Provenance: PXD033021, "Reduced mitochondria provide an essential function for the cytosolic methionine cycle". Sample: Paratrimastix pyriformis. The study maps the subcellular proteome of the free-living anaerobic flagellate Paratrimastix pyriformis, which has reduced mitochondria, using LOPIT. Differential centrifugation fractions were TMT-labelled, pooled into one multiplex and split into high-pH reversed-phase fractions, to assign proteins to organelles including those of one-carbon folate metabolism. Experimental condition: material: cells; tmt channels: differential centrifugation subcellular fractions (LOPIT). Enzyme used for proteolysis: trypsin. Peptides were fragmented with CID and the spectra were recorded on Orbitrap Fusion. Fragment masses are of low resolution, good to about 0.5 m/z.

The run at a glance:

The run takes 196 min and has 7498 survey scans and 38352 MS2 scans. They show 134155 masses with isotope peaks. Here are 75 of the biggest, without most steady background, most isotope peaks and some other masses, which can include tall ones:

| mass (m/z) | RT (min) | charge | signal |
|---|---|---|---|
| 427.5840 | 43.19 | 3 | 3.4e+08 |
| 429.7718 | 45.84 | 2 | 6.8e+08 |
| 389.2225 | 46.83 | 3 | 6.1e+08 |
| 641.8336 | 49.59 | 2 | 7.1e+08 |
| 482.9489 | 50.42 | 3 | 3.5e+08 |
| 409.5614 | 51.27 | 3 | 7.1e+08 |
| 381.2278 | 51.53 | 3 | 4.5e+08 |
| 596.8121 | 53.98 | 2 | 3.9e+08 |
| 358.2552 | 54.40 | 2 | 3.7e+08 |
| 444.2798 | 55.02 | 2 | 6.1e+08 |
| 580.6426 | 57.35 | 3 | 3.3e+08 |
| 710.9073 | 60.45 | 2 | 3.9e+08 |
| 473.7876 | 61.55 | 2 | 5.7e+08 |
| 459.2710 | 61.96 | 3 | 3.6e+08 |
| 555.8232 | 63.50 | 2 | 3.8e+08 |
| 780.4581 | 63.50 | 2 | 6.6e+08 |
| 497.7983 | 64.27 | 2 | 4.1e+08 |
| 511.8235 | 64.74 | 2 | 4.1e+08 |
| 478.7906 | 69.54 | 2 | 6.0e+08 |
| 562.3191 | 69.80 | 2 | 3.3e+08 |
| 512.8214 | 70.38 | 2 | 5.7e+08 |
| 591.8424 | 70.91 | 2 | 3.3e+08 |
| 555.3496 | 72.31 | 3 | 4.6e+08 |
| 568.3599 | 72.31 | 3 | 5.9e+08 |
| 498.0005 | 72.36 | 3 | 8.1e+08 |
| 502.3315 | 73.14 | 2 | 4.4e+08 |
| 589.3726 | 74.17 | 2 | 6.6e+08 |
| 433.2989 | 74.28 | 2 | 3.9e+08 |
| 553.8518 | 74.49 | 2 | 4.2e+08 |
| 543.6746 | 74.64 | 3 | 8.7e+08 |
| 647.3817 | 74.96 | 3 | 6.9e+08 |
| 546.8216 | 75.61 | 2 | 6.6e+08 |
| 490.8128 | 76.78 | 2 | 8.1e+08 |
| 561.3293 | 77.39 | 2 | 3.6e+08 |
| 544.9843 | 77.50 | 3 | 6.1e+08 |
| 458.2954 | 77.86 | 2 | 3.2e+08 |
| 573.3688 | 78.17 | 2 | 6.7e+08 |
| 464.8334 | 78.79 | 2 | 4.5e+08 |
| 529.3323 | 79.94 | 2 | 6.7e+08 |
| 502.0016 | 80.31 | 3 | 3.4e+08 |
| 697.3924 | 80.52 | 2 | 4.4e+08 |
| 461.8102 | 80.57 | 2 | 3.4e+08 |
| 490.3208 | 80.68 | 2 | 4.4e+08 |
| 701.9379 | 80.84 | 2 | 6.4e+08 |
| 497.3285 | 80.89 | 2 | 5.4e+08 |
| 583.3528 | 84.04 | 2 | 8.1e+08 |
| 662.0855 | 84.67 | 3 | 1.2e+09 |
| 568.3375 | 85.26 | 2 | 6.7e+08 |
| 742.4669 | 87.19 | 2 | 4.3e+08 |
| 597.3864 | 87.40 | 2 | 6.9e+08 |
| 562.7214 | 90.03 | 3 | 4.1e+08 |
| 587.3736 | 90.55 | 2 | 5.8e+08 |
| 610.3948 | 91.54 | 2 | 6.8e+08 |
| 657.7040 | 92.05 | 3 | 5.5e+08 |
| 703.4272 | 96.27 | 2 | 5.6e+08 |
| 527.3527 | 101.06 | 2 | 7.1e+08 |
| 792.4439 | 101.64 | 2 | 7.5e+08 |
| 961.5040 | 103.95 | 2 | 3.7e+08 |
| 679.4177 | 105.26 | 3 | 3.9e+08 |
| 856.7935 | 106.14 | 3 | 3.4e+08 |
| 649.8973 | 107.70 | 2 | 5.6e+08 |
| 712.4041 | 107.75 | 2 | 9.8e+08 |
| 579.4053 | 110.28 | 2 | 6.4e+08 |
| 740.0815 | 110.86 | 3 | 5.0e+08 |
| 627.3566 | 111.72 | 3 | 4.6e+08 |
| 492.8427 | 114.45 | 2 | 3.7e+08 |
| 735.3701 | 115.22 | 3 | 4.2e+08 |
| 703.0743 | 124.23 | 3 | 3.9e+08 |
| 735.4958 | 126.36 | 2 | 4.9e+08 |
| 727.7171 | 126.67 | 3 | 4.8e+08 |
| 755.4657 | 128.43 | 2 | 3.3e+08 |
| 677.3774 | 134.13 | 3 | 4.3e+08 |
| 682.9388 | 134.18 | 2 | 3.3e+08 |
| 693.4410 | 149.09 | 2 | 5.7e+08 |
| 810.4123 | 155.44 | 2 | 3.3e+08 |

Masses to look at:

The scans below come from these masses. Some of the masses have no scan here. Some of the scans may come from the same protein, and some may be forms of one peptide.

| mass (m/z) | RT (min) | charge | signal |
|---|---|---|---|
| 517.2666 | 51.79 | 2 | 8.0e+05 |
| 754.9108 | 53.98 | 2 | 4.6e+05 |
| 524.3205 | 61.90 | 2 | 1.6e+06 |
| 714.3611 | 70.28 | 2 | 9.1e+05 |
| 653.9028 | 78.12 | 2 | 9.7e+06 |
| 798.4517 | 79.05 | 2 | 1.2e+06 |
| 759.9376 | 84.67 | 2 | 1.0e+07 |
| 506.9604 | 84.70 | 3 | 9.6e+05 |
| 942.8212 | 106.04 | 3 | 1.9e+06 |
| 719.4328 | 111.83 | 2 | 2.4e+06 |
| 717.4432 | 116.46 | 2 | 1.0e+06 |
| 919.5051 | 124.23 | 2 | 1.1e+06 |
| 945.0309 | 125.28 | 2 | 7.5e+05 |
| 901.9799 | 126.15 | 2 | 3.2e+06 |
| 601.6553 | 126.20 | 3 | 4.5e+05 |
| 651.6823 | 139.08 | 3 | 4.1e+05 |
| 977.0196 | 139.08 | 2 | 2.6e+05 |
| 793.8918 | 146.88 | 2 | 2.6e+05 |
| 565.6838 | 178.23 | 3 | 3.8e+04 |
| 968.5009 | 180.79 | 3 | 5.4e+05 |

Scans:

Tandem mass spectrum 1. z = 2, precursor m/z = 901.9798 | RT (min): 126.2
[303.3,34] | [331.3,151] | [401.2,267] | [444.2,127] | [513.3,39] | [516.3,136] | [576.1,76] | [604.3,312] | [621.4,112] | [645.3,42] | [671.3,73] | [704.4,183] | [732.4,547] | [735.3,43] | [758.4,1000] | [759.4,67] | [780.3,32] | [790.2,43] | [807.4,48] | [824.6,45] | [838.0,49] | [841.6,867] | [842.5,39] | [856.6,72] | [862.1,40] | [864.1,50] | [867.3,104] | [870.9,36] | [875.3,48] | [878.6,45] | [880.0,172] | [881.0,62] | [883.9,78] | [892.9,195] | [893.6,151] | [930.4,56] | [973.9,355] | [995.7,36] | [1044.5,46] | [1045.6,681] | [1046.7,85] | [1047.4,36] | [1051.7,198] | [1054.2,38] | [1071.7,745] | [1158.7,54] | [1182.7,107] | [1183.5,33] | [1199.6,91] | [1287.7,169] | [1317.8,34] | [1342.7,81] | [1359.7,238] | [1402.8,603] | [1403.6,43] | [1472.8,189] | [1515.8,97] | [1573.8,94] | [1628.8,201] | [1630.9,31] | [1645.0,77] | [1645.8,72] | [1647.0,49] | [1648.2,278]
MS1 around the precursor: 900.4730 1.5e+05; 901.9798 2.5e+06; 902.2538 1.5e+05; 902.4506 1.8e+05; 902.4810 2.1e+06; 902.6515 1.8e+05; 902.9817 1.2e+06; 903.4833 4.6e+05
Fragment assignments:
y3 +ILR: 401.2
y4 +D: 516.3
y5 +E: 645.3
y6 +L: 758.4
y9 +PTD: 1071.7
y10 +Q: 1199.6
y11 +C[Carbamidomethyl]: 1359.7
y12 +L: 1472.8
b1 +[TMT6plex]-T: 331.3
b2 +L: 444.2
b3 +C[Carbamidomethyl]: 604.3
b4 +Q: 732.4
b6 +PT: 930.4
b7 +D: 1045.6
b8 +L: 1158.7
b9 +E: 1287.7
b10 +D: 1402.8
b11 +I: 1515.8
b12 +L: 1628.8
y10-17: 1182.7
y11-17: 1342.7
a1: 303.3
a4: 704.4
parent-18^2: 892.9
y6 isotope: 759.4
b7 isotope: 1046.7
y10-17 isotope: 1183.5
b10 isotope: 1403.6
Top candidate: [TMT6plex]-TLC[Carbamidomethyl]QPTDLEDILR
Match confidence: almost certain
From: N-acetyl-D-glucosamine kinase (PAPYR_4135, A0ABQ8UMP5)

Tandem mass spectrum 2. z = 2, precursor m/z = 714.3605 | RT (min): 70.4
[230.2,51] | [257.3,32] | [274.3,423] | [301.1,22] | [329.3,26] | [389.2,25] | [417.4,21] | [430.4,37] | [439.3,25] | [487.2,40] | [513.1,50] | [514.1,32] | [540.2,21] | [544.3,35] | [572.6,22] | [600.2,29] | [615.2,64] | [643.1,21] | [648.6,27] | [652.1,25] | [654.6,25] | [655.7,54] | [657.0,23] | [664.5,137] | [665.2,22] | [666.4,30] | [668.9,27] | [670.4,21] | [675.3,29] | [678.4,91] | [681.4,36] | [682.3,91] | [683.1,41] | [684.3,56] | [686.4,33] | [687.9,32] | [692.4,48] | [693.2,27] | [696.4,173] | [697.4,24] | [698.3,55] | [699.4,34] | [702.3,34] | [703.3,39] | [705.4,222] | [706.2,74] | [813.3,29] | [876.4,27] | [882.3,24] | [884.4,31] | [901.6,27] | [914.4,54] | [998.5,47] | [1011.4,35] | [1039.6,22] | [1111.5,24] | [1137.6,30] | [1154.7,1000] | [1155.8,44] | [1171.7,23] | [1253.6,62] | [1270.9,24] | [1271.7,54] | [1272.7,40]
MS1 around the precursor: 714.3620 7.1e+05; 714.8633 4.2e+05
Fragment assignments:
y2 +VR: 274.3
y6: 813.3
y7 +A: 884.4
y8 +N: 998.5
y9 +L: 1111.5
b2 +[TMT6plex]-SL: 430.4
b6: 876.4
b7 +Y: 1039.6
b8 +D: 1154.7
b9 +V: 1253.6
y2-17: 257.3
b8-17: 1137.6
parent-18^2: 705.4
b8 isotope: 1155.8
Top candidate: [TMT6plex]-SLNATC[Carbamidomethyl]YDVR
Match confidence: almost certain
From: WD domain (PAPYR_3702, A0ABQ8URZ0)

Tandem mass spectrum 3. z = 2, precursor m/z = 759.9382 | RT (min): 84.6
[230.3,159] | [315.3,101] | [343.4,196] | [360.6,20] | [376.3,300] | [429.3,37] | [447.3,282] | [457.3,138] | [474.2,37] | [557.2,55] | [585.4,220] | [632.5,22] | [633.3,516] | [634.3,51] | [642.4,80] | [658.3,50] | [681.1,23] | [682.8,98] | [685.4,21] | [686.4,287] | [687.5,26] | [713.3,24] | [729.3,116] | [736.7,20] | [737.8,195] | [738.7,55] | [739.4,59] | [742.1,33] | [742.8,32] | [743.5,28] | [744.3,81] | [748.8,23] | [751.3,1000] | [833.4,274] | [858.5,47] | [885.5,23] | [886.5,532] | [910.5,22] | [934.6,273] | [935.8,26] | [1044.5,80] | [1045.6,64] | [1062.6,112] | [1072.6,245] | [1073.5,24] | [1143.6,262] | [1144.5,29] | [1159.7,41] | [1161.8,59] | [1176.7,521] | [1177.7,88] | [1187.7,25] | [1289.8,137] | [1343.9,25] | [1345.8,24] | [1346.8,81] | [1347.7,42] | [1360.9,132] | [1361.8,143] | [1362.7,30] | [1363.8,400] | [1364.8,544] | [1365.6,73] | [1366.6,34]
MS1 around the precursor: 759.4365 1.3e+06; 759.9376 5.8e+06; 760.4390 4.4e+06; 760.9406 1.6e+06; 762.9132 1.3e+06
Fragment assignments:
y1 +K[TMT6plex]: 376.3
y2 +A: 447.3
y3 +W: 633.3
y5 +AE: 833.4
y6 +T: 934.6
y7 +Q: 1062.6
y8 +N: 1176.7
b1 +[TMT6plex]-I: 343.4
b2 +N: 457.3
b3 +Q: 585.4
b4 +T: 686.4
b6 +AE: 886.5
b7 +W: 1072.6
b8 +A: 1143.6
y4-18: 744.3
y8-17: 1159.7
b5-18: 739.4
a1: 315.3
a6: 858.5
parent-18^2: 751.3
y3 isotope: 634.3
b4 isotope: 687.5
y6 isotope: 935.8
b7 isotope: 1073.5
b8 isotope: 1144.5
y8 isotope: 1177.7
Top candidate: [TMT6plex]-INQTAEWAK[TMT6plex]
Match confidence: almost certain
From: U3 small nucleolar RNA-associated protein 18 (PAPYR_4973, A0ABQ8UPA9)

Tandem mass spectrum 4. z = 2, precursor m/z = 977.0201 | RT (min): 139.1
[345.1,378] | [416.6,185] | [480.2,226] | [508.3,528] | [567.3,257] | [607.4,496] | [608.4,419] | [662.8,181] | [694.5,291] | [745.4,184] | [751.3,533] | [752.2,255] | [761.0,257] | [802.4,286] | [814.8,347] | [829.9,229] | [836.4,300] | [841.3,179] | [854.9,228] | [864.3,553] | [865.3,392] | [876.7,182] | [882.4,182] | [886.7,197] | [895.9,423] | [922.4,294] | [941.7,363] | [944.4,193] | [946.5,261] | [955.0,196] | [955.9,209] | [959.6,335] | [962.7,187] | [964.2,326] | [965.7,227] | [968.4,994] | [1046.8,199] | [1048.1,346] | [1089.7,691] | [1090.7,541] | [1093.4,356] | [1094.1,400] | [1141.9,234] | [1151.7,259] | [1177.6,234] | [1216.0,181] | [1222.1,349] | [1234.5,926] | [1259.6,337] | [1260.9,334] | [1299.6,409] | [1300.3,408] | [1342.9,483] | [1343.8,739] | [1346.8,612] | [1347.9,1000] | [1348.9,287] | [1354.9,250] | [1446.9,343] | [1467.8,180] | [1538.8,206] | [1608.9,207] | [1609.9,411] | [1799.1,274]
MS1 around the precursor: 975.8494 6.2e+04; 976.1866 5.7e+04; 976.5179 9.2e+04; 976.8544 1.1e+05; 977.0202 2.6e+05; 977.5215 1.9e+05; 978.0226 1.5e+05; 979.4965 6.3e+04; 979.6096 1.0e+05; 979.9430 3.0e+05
Fragment assignments:
y4: 416.6
y8: 802.4
y11 +GTE: 1089.7
y13 +GI: 1259.6
y14 +S: 1346.8
y16 +YV: 1608.9
b1 +[TMT6plex]-D: 345.1
b2 +Y: 508.3
b3 +V: 607.4
b4 +S: 694.5
b5 +G: 751.3
b6 +I: 864.3
b9 +GTE: 1151.7
a2: 480.2
a6: 836.4
parent-18^2: 968.4
b5 isotope: 752.2
b6 isotope: 865.3
y11 isotope: 1090.7
Top candidate: [TMT6plex]-DYVSGIGTEAMLALGAR
Match confidence: almost certain
From: Importin subunit alpha-1a (PAPYR_1830, A0ABQ8UVE2)

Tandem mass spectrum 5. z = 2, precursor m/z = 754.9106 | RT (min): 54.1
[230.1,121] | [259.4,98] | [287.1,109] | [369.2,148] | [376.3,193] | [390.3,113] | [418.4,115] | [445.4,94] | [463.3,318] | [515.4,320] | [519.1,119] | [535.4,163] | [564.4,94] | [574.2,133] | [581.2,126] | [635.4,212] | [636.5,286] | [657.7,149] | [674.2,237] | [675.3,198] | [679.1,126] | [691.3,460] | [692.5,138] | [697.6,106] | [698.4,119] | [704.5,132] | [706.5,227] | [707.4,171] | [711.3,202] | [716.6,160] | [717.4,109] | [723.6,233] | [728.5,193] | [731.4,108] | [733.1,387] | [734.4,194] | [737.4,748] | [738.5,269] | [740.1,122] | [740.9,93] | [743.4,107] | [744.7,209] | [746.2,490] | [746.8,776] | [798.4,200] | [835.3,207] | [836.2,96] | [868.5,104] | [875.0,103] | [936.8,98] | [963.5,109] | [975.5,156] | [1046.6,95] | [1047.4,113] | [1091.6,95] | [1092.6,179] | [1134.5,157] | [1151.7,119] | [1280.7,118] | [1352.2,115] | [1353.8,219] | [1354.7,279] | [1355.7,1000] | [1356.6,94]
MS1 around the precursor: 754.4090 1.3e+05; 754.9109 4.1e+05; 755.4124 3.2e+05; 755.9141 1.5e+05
Fragment assignments:
y1 +K[TMT6plex]: 376.3
y2 +S: 463.3
y4 +TA: 635.4
y6 +AE: 835.3
y7 +Q: 963.5
y9 +GA: 1091.6
b1 +[TMT6plex]-G: 287.1
b5: 674.2
b8 +AET: 975.5
b9 +A: 1046.6
a2: 390.3
b2 or y6^2: 418.4
parent-18^2: 746.2
parent-17^2: 746.8
y6 isotope: 836.2
Top candidate: [TMT6plex]-GMGAQAETASK[TMT6plex]
Match confidence: almost certain
From: U3 small nucleolar RNA-associated protein 18 (PAPYR_4973, A0ABQ8UPA9)

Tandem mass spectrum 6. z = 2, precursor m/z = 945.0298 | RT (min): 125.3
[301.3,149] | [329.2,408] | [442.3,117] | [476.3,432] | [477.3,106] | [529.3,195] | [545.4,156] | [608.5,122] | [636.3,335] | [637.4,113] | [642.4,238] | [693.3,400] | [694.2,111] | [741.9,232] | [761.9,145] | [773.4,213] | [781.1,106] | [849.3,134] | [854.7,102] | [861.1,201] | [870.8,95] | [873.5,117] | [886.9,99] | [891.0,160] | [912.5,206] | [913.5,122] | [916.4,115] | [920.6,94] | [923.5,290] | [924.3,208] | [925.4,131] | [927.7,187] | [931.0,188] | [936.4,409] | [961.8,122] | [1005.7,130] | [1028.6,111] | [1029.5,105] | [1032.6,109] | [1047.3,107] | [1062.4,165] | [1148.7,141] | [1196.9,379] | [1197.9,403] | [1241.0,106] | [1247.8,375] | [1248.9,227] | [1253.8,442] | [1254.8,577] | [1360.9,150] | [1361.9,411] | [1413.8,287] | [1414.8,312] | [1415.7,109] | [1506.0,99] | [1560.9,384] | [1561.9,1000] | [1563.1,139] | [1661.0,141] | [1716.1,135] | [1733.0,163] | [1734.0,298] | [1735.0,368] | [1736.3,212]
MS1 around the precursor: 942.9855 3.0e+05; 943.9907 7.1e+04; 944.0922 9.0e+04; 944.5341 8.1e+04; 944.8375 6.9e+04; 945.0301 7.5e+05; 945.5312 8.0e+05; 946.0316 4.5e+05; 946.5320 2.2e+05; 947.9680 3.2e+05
Fragment assignments:
y4: 442.3
y5 +S: 529.3
y6 +L: 642.4
y10: 1028.6
y12 +PA: 1196.9
y13 +G: 1253.8
y14 +C[Carbamidomethyl]: 1413.8
y15 +F: 1560.9
y15^2: 781.1
b1 +[TMT6plex]-V: 329.2
b2 +F: 476.3
b3 +C[Carbamidomethyl]: 636.3
b4 +G: 693.3
b9: 1148.7
b10 +V: 1247.8
b11 +L: 1360.9
a1: 301.3
a3: 608.5
a7: 920.6
parent-18^2: 936.4
b2 isotope: 477.3
b3 isotope: 637.4
b4 isotope: 694.2
b10 isotope: 1248.9
y14 isotope: 1414.8
Top candidate: [TMT6plex]-VFC[Carbamidomethyl]GPASTVVLSGPLR
Match confidence: almost certain
From: Importin subunit alpha-1a (PAPYR_1830, A0ABQ8UVE2)

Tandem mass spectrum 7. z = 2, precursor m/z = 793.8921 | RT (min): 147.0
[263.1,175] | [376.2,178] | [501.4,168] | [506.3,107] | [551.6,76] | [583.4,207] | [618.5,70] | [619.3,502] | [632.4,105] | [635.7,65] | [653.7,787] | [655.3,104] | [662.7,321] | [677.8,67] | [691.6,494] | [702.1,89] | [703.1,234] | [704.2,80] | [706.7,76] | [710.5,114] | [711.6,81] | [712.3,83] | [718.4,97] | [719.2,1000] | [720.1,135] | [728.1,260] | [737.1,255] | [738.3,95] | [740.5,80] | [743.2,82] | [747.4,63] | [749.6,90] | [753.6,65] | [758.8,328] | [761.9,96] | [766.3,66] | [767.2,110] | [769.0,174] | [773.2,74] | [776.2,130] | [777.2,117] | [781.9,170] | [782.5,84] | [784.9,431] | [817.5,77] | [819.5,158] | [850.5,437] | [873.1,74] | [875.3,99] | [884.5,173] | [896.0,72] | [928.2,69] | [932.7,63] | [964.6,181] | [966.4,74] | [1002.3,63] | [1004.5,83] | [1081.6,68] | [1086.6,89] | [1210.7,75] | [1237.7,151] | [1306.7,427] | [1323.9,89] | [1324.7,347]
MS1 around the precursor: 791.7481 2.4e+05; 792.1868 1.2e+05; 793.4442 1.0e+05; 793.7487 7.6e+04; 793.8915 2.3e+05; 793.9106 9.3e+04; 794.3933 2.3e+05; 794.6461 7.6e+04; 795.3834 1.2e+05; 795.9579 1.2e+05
Fragment assignments:
y2 +ML: 263.1
y7: 737.1
y8 +F: 884.5
y10 +MA: 1086.6
b3 +[TMT6plex]-TGI: 501.4
b4 +M: 632.4
b6 +AF: 850.5
b7 +N: 964.6
b10 +SDA: 1237.7
b11 +S: 1324.7
b11-18: 1306.7
parent-18^2: 784.9
y7 isotope: 738.3
Top candidate: [TMT6plex]-TGIMAFNSDASML
Match confidence: almost certain
From: U3 small nucleolar RNA-associated protein 18 (PAPYR_4973, A0ABQ8UPA9)

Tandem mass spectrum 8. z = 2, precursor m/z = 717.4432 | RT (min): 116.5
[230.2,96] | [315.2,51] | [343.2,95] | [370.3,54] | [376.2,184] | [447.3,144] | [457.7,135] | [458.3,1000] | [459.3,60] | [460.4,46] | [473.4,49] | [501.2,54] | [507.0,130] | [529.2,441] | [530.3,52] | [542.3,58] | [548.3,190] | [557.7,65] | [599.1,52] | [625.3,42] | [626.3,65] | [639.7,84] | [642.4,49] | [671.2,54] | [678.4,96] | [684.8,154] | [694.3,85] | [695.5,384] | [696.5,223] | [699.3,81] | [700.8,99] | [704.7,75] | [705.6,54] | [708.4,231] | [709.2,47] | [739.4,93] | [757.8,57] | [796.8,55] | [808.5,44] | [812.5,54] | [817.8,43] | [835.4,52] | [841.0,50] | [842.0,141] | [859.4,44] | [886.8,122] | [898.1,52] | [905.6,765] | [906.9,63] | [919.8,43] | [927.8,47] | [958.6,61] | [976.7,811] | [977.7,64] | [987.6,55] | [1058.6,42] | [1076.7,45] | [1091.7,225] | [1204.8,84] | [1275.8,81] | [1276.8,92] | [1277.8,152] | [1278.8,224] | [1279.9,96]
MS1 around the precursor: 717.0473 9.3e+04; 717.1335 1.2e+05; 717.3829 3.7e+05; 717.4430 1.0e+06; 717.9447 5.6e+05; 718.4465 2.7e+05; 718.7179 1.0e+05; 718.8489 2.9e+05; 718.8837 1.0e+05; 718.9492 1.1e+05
Fragment assignments:
y1 +K[TMT6plex]: 376.2
y2 +A: 447.3
y3 +T: 548.3
y4 +F: 695.5
y5 +L: 808.5
y6 +P: 905.6
y7 +A: 976.7
y8 +D: 1091.7
b1 +[TMT6plex]-L: 343.2
b2 +D: 458.3
b3 +A: 529.2
b4 +P: 626.3
b5 +L: 739.4
b7 +FT: 987.6
b8 +A: 1058.6
y4-17: 678.4
y7-18: 958.6
a1: 315.2
a3: 501.2
parent-18^2: 708.4
b2 isotope: 459.3
y4 isotope: 696.5
y7 isotope: 977.7
Top candidate: [TMT6plex]-LDAPLFTAK[TMT6plex]
Match confidence: almost certain
From: WD domain (PAPYR_3702, A0ABQ8URZ0)

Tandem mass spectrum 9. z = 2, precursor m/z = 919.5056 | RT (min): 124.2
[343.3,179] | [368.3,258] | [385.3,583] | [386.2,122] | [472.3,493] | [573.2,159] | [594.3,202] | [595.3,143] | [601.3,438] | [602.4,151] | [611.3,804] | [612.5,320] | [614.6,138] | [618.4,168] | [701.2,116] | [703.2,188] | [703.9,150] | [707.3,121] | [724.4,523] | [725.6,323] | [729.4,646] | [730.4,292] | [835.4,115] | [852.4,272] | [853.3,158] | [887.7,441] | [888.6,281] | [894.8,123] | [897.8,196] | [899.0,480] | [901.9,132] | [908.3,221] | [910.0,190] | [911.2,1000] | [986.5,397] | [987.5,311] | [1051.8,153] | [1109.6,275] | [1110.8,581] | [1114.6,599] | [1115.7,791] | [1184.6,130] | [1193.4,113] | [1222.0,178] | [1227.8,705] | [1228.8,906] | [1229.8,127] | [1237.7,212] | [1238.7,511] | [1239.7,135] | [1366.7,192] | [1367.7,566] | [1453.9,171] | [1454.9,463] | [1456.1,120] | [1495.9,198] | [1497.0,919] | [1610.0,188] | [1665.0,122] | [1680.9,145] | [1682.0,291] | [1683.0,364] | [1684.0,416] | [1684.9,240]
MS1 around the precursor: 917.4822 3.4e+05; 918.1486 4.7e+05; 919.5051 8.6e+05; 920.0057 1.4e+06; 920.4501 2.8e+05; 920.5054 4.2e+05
Fragment assignments:
y3 +PIR: 385.3
y5 +PE: 611.3
y6 +L: 724.4
y7 +Q: 852.4
y9 +WA: 1109.6
y10 +Q: 1237.7
y11 +E: 1366.7
b1 +[TMT6plex]-L: 343.3
b2 +E: 472.3
b3 +E: 601.3
b4 +Q: 729.4
b6 +WA: 986.5
b7 +Q: 1114.6
b8 +L: 1227.8
y3-17: 368.3
y5-17: 594.3
y7-17: 835.4
a3: 573.2
y3 isotope: 386.2
b3 isotope: 602.4
y5 isotope: 612.5
y6 isotope: 725.6
b4 isotope: 730.4
y7 isotope: 853.3
b6 isotope: 987.5
Top candidate: [TMT6plex]-LEEQWAQLPEPIR
Match confidence: almost certain
From: Importin subunit alpha-1a (PAPYR_1830, A0ABQ8UVE2)

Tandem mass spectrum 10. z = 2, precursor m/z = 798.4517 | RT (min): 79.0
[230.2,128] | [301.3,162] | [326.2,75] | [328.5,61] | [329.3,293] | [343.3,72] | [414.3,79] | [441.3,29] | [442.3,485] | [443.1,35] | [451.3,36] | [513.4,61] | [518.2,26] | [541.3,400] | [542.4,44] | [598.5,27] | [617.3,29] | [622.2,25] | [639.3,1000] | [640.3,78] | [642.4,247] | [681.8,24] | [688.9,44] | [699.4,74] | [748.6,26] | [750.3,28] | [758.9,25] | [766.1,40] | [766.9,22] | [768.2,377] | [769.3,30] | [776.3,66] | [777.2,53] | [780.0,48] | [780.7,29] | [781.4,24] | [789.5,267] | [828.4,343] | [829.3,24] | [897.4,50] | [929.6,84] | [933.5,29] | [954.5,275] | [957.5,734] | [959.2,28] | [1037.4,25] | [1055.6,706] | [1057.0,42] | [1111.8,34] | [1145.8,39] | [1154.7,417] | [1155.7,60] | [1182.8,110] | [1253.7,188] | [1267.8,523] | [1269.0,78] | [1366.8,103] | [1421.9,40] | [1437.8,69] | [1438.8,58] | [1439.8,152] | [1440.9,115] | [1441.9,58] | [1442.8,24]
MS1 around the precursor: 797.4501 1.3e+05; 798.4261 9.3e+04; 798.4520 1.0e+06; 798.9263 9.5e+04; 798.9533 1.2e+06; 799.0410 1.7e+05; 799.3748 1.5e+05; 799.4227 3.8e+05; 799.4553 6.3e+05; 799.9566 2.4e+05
Fragment assignments:
y3 +PAR: 343.3
y7: 639.3
y8 +E: 768.2
y9 +E: 897.4
y10 +G: 954.5
y11 +T: 1055.6
y12 +V: 1154.7
y13 +L: 1267.8
b1 +[TMT6plex]-V: 329.3
b2 +L: 442.3
b3 +V: 541.3
b4 +T: 642.4
b5 +G: 699.4
b6 +E: 828.4
b7 +E: 957.5
b9 +PG: 1111.8
b10 +A: 1182.8
b11 +A: 1253.7
b13 +PA: 1421.9
y3-17: 326.2
y8-18: 750.3
a1: 301.3
a3: 513.4
a7: 929.6
parent-18^2: 789.5
y7 isotope: 640.3
y8 isotope: 769.3
b6 isotope: 829.3
y12 isotope: 1155.7
y13 isotope: 1269.0
Top candidate: [TMT6plex]-VLVTGEEPGAAPAR
Match confidence: almost certain
From: Importin subunit alpha-1a (PAPYR_1830, A0ABQ8UVE2)

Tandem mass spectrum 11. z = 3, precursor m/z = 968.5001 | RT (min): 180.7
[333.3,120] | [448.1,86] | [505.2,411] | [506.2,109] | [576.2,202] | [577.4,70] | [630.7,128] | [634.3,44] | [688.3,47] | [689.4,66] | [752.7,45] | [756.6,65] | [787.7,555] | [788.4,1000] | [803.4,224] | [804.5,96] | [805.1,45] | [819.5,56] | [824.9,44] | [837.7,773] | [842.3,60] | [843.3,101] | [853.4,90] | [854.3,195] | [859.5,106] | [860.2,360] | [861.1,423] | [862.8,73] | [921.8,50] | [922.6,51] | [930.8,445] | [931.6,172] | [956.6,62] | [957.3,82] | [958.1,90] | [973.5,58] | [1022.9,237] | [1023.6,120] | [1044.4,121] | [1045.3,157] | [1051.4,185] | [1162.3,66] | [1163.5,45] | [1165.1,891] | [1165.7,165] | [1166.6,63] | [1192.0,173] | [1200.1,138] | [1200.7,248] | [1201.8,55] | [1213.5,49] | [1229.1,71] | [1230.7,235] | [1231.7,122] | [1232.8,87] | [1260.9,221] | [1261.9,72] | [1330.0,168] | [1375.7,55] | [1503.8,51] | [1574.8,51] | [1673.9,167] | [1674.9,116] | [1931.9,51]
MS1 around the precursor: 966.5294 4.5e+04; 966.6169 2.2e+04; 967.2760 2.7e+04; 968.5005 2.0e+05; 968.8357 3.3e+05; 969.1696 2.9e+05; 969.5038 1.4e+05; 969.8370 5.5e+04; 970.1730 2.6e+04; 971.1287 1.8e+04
Fragment assignments:
y3 +SAR: 333.3
y4 +D: 448.1
y5 +G: 505.2
y6 +A: 576.2
y7 +I: 689.4
y8 +N: 803.4
y9 +G: 860.2
y10 +I: 973.5
y11 +A: 1044.4
y12 +W: 1230.7
b4: 634.3
b6 +AN: 819.5
b10: 1260.9
b11 +D: 1375.7
b12 +Q: 1503.8
b12^2: 752.7
b13 +A: 1574.8
b13^2: 788.4
b14 +V: 1673.9
b14^2: 837.7
b15^2 +W: 930.8
b17^2 +AI: 1022.9
b18^2 +G: 1051.4
b20^2 +NI: 1165.1
b21^2 +A: 1200.1
b24^2 +GDS: 1330.0
y9-18: 842.3
y9-17: 843.3
y10-17: 956.6
y12-17: 1213.5
b15-18^2: 921.8
b16-18^2: 957.3
y5 isotope: 506.2
y6 isotope: 577.4
y8 isotope: 804.5
y12 isotope: 1231.7
b10 isotope: 1261.9
b14 isotope: 1674.9
Top candidate: [TMT6plex]-FLGSANNDLVDQAVWAIGNIAGDSAR
Match confidence: almost certain
From: Importin subunit alpha-1a (PAPYR_1830, A0ABQ8UVE2)

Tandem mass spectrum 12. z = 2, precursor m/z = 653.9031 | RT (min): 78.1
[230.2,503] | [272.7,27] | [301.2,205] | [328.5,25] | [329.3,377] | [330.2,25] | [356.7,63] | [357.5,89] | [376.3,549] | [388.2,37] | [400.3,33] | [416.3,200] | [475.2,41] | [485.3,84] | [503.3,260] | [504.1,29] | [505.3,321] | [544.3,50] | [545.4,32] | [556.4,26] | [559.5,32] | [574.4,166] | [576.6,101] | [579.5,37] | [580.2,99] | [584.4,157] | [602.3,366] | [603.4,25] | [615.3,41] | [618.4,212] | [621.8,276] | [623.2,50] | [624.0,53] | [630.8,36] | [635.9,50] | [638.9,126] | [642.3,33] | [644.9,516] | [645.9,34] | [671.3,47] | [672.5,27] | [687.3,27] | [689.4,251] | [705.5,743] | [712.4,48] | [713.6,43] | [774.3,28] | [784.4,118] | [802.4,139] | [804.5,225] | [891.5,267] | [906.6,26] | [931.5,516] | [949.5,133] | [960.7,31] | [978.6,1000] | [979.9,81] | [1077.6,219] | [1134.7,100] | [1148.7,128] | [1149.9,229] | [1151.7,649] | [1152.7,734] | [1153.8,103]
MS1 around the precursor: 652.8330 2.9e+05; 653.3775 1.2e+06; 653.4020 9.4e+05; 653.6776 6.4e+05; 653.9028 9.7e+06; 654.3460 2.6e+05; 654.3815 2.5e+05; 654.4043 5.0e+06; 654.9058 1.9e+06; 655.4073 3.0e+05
Fragment assignments:
y1 +K[TMT6plex]: 376.3
y2 +E: 505.3
y3 +I: 618.4
y4 +S: 705.5
y5 +V: 804.5
y6 +S: 891.5
y7 +S: 978.6
b1 +[TMT6plex]-V: 329.3
b2 +S: 416.3
b3 +S: 503.3
b4 +V: 602.3
b5 +S: 689.4
b6 +I: 802.4
b7 +E: 931.5
y4-18: 687.3
y7-18: 960.7
b3-18: 485.3
b4-18: 584.4
b6-18: 784.4
a1: 301.2
a2: 388.2
parent-18^2: 644.9
b3 isotope: 504.1
b4 isotope: 603.4
Top candidate: [TMT6plex]-VSSVSIEK[TMT6plex]
Match confidence: almost certain
From: U3 small nucleolar RNA-associated protein 18 (PAPYR_4973, A0ABQ8UPA9)

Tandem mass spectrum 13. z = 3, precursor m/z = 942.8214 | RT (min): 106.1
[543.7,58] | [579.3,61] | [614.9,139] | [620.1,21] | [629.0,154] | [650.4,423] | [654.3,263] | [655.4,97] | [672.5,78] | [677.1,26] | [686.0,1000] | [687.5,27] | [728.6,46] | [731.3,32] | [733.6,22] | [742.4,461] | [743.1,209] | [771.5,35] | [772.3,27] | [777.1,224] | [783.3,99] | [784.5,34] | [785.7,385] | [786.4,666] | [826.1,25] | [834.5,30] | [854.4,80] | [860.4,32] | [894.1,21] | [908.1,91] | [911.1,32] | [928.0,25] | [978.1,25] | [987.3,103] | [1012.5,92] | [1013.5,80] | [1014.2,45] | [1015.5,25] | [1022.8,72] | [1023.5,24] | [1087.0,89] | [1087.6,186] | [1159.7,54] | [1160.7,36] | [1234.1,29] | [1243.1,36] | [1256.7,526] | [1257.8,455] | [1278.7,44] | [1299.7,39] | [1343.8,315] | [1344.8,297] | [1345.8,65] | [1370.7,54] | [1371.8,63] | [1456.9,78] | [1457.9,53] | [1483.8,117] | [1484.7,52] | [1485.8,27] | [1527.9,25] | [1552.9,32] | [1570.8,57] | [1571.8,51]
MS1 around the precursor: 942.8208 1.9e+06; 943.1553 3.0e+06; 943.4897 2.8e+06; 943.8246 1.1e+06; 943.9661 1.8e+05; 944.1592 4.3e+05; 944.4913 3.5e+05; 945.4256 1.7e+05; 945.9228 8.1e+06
Fragment assignments:
y6: 654.3
y7 +E: 783.3
y8 +A: 854.4
y10 +AS: 1012.5
y11 +F: 1159.7
y12 +P: 1256.7
y12^2: 629.0
y13 +S: 1343.8
y13^2: 672.5
y14 +I: 1456.9
y15 +A: 1527.9
b5: 860.4
b8^2 +PEA: 579.3
b9^2 +A: 614.9
b10 +A: 1299.7
b10^2: 650.4
b11 +A: 1370.7
b11^2: 686.0
b12 +I: 1483.8
b12^2: 742.4
b13 +S: 1570.8
b13^2: 786.4
b14^2 +P: 834.5
b15^2 +F: 908.1
b17^2 +AS: 987.3
b18^2 +A: 1022.8
b19^2 +E: 1087.0
b13-18: 1552.9
b13-18^2: 777.1
y6 isotope: 655.4
y7 isotope: 784.5
y11 isotope: 1160.7
y12 isotope: 1257.8
y13 isotope: 1344.8
y14 isotope: 1457.9
b12 isotope: 1484.7
b13 isotope: 1571.8
Top candidate: [TMT6plex]-SREEEPEAAAAISPFASAEPLTAPR
Match confidence: almost certain
From: U3 small nucleolar RNA-associated protein 18 (PAPYR_4973, A0ABQ8UPA9)

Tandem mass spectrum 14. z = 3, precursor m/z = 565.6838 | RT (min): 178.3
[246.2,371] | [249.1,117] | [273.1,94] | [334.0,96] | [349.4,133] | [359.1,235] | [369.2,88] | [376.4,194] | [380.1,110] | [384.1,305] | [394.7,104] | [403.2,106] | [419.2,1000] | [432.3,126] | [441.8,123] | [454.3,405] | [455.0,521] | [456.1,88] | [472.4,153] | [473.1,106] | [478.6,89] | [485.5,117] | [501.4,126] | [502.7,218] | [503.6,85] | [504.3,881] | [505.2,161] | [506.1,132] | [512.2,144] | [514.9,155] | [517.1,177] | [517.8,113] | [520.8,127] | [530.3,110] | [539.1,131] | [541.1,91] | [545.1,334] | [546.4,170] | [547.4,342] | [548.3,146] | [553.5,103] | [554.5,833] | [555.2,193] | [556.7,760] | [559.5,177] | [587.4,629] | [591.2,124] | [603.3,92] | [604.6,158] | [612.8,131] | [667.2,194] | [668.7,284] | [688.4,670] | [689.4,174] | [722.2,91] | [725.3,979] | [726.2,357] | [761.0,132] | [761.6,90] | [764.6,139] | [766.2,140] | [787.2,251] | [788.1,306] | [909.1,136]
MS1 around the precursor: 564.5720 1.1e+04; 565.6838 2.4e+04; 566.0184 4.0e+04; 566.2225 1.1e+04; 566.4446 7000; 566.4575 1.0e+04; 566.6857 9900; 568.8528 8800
Fragment assignments:
y2 +AR: 246.2
y3 +L: 359.1
y4 +I: 472.4
y5 +D: 587.4
y6 +T: 688.4
y10^2: 514.9
b7^2: 419.2
b8^2 +A: 455.0
b9^2 +V: 504.3
b10^2 +T: 555.2
b13^2 +DIL: 725.3
b14^2 +A: 761.0
y4-18: 454.3
y6 isotope: 689.4
Top candidate: [TMT6plex]-GIPGLVAAVTDILAR
Match confidence: almost certain
From: Importin subunit alpha-1a (PAPYR_1830, A0ABQ8UVE2)

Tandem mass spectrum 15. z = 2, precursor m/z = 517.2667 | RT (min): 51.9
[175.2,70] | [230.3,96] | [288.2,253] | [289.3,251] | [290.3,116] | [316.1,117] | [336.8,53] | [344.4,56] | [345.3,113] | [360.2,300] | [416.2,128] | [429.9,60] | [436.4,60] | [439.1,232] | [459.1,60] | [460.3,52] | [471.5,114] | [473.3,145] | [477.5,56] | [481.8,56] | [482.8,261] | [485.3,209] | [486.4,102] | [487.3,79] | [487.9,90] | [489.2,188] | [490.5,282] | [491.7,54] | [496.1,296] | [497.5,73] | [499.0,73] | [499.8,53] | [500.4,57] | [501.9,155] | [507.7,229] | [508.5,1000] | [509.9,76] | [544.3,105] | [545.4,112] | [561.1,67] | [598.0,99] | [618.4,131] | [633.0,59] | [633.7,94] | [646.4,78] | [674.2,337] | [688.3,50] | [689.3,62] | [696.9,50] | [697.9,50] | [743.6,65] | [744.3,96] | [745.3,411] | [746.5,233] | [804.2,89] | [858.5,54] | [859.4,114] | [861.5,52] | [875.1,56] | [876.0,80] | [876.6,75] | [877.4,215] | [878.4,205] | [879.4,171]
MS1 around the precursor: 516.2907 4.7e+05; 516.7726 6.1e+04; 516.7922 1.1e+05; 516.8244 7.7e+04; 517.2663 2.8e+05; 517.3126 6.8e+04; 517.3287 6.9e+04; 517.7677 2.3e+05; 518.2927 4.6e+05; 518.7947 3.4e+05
Fragment assignments:
y1 +R: 175.2
y4 +AGG: 360.2
y5 +E: 489.2
y6 +E: 618.4
b1 +[TMT6plex]-W: 416.2
b2 +E: 545.4
b3 +E: 674.2
b4 +A: 745.3
b6 +GG: 859.4
a3: 646.4
parent-18^2: 508.5
b4 isotope: 746.5
Top candidate: [TMT6plex]-WEEAGGR
Match confidence: more likely than not
From: Importin subunit alpha-1a (PAPYR_1830, A0ABQ8UVE2), if the peptide is right

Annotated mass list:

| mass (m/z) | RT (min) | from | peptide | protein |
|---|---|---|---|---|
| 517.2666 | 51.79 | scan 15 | [TMT6plex]-WEEAGGR (uncertain) | Importin subunit alpha-1a (A0ABQ8UVE2), if the peptide is right |
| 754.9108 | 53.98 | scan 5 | [TMT6plex]-GMGAQAETASK[TMT6plex] | U3 small nucleolar RNA-associated protein 18 (A0ABQ8UPA9) |
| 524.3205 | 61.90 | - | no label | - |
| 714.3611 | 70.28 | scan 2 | [TMT6plex]-SLNATC[Carbamidomethyl]YDVR | WD domain (A0ABQ8URZ0) |
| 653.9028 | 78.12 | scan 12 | [TMT6plex]-VSSVSIEK[TMT6plex] | U3 small nucleolar RNA-associated protein 18 (A0ABQ8UPA9) |
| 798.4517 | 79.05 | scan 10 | [TMT6plex]-VLVTGEEPGAAPAR | Importin subunit alpha-1a (A0ABQ8UVE2) |
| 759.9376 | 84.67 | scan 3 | [TMT6plex]-INQTAEWAK[TMT6plex] | U3 small nucleolar RNA-associated protein 18 (A0ABQ8UPA9) |
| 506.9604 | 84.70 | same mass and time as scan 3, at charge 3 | [TMT6plex]-INQTAEWAK[TMT6plex] | U3 small nucleolar RNA-associated protein 18 (A0ABQ8UPA9) |
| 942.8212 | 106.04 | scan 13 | [TMT6plex]-SREEEPEAAAAISPFASAEPLTAPR | U3 small nucleolar RNA-associated protein 18 (A0ABQ8UPA9) |
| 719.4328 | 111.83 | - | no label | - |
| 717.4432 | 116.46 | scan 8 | [TMT6plex]-LDAPLFTAK[TMT6plex] | WD domain (A0ABQ8URZ0) |
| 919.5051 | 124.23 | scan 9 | [TMT6plex]-LEEQWAQLPEPIR | Importin subunit alpha-1a (A0ABQ8UVE2) |
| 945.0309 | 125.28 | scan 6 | [TMT6plex]-VFC[Carbamidomethyl]GPASTVVLSGPLR | Importin subunit alpha-1a (A0ABQ8UVE2) |
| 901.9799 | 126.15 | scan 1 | [TMT6plex]-TLC[Carbamidomethyl]QPTDLEDILR | N-acetyl-D-glucosamine kinase (A0ABQ8UMP5) |
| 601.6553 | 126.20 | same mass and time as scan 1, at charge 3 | [TMT6plex]-TLC[Carbamidomethyl]QPTDLEDILR | N-acetyl-D-glucosamine kinase (A0ABQ8UMP5) |
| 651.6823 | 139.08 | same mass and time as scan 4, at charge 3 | [TMT6plex]-DYVSGIGTEAMLALGAR | Importin subunit alpha-1a (A0ABQ8UVE2) |
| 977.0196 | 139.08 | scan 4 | [TMT6plex]-DYVSGIGTEAMLALGAR | Importin subunit alpha-1a (A0ABQ8UVE2) |
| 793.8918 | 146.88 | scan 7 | [TMT6plex]-TGIMAFNSDASML | U3 small nucleolar RNA-associated protein 18 (A0ABQ8UPA9) |
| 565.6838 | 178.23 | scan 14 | [TMT6plex]-GIPGLVAAVTDILAR | Importin subunit alpha-1a (A0ABQ8UVE2) |
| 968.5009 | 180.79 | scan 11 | [TMT6plex]-FLGSANNDLVDQAVWAIGNIAGDSAR | Importin subunit alpha-1a (A0ABQ8UVE2) |

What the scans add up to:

- Scans 2 and 8: 2 peptides of WD domain (PAPYR_3702, A0ABQ8URZ0). These scans cover residues 21-30 and 105-113 of its 361 residues.
- Scans 3, 5, 7, 12 and 13: 5 peptides of U3 small nucleolar RNA-associated protein 18 (PAPYR_4973, A0ABQ8UPA9). These scans cover residues 96-104, 127-137, 139-163, 239-246 and 442-454 of its 521 residues.
- Scans 4, 6, 9, 10, 11 and 14: 6 peptides of Importin subunit alpha-1a (PAPYR_1830, A0ABQ8UVE2). These scans cover residues 111-124, 521-536, 1026-1038, 1162-1187, 1190-1206 and 1282-1296 of its 1525 residues. Scan 15 may belong here too.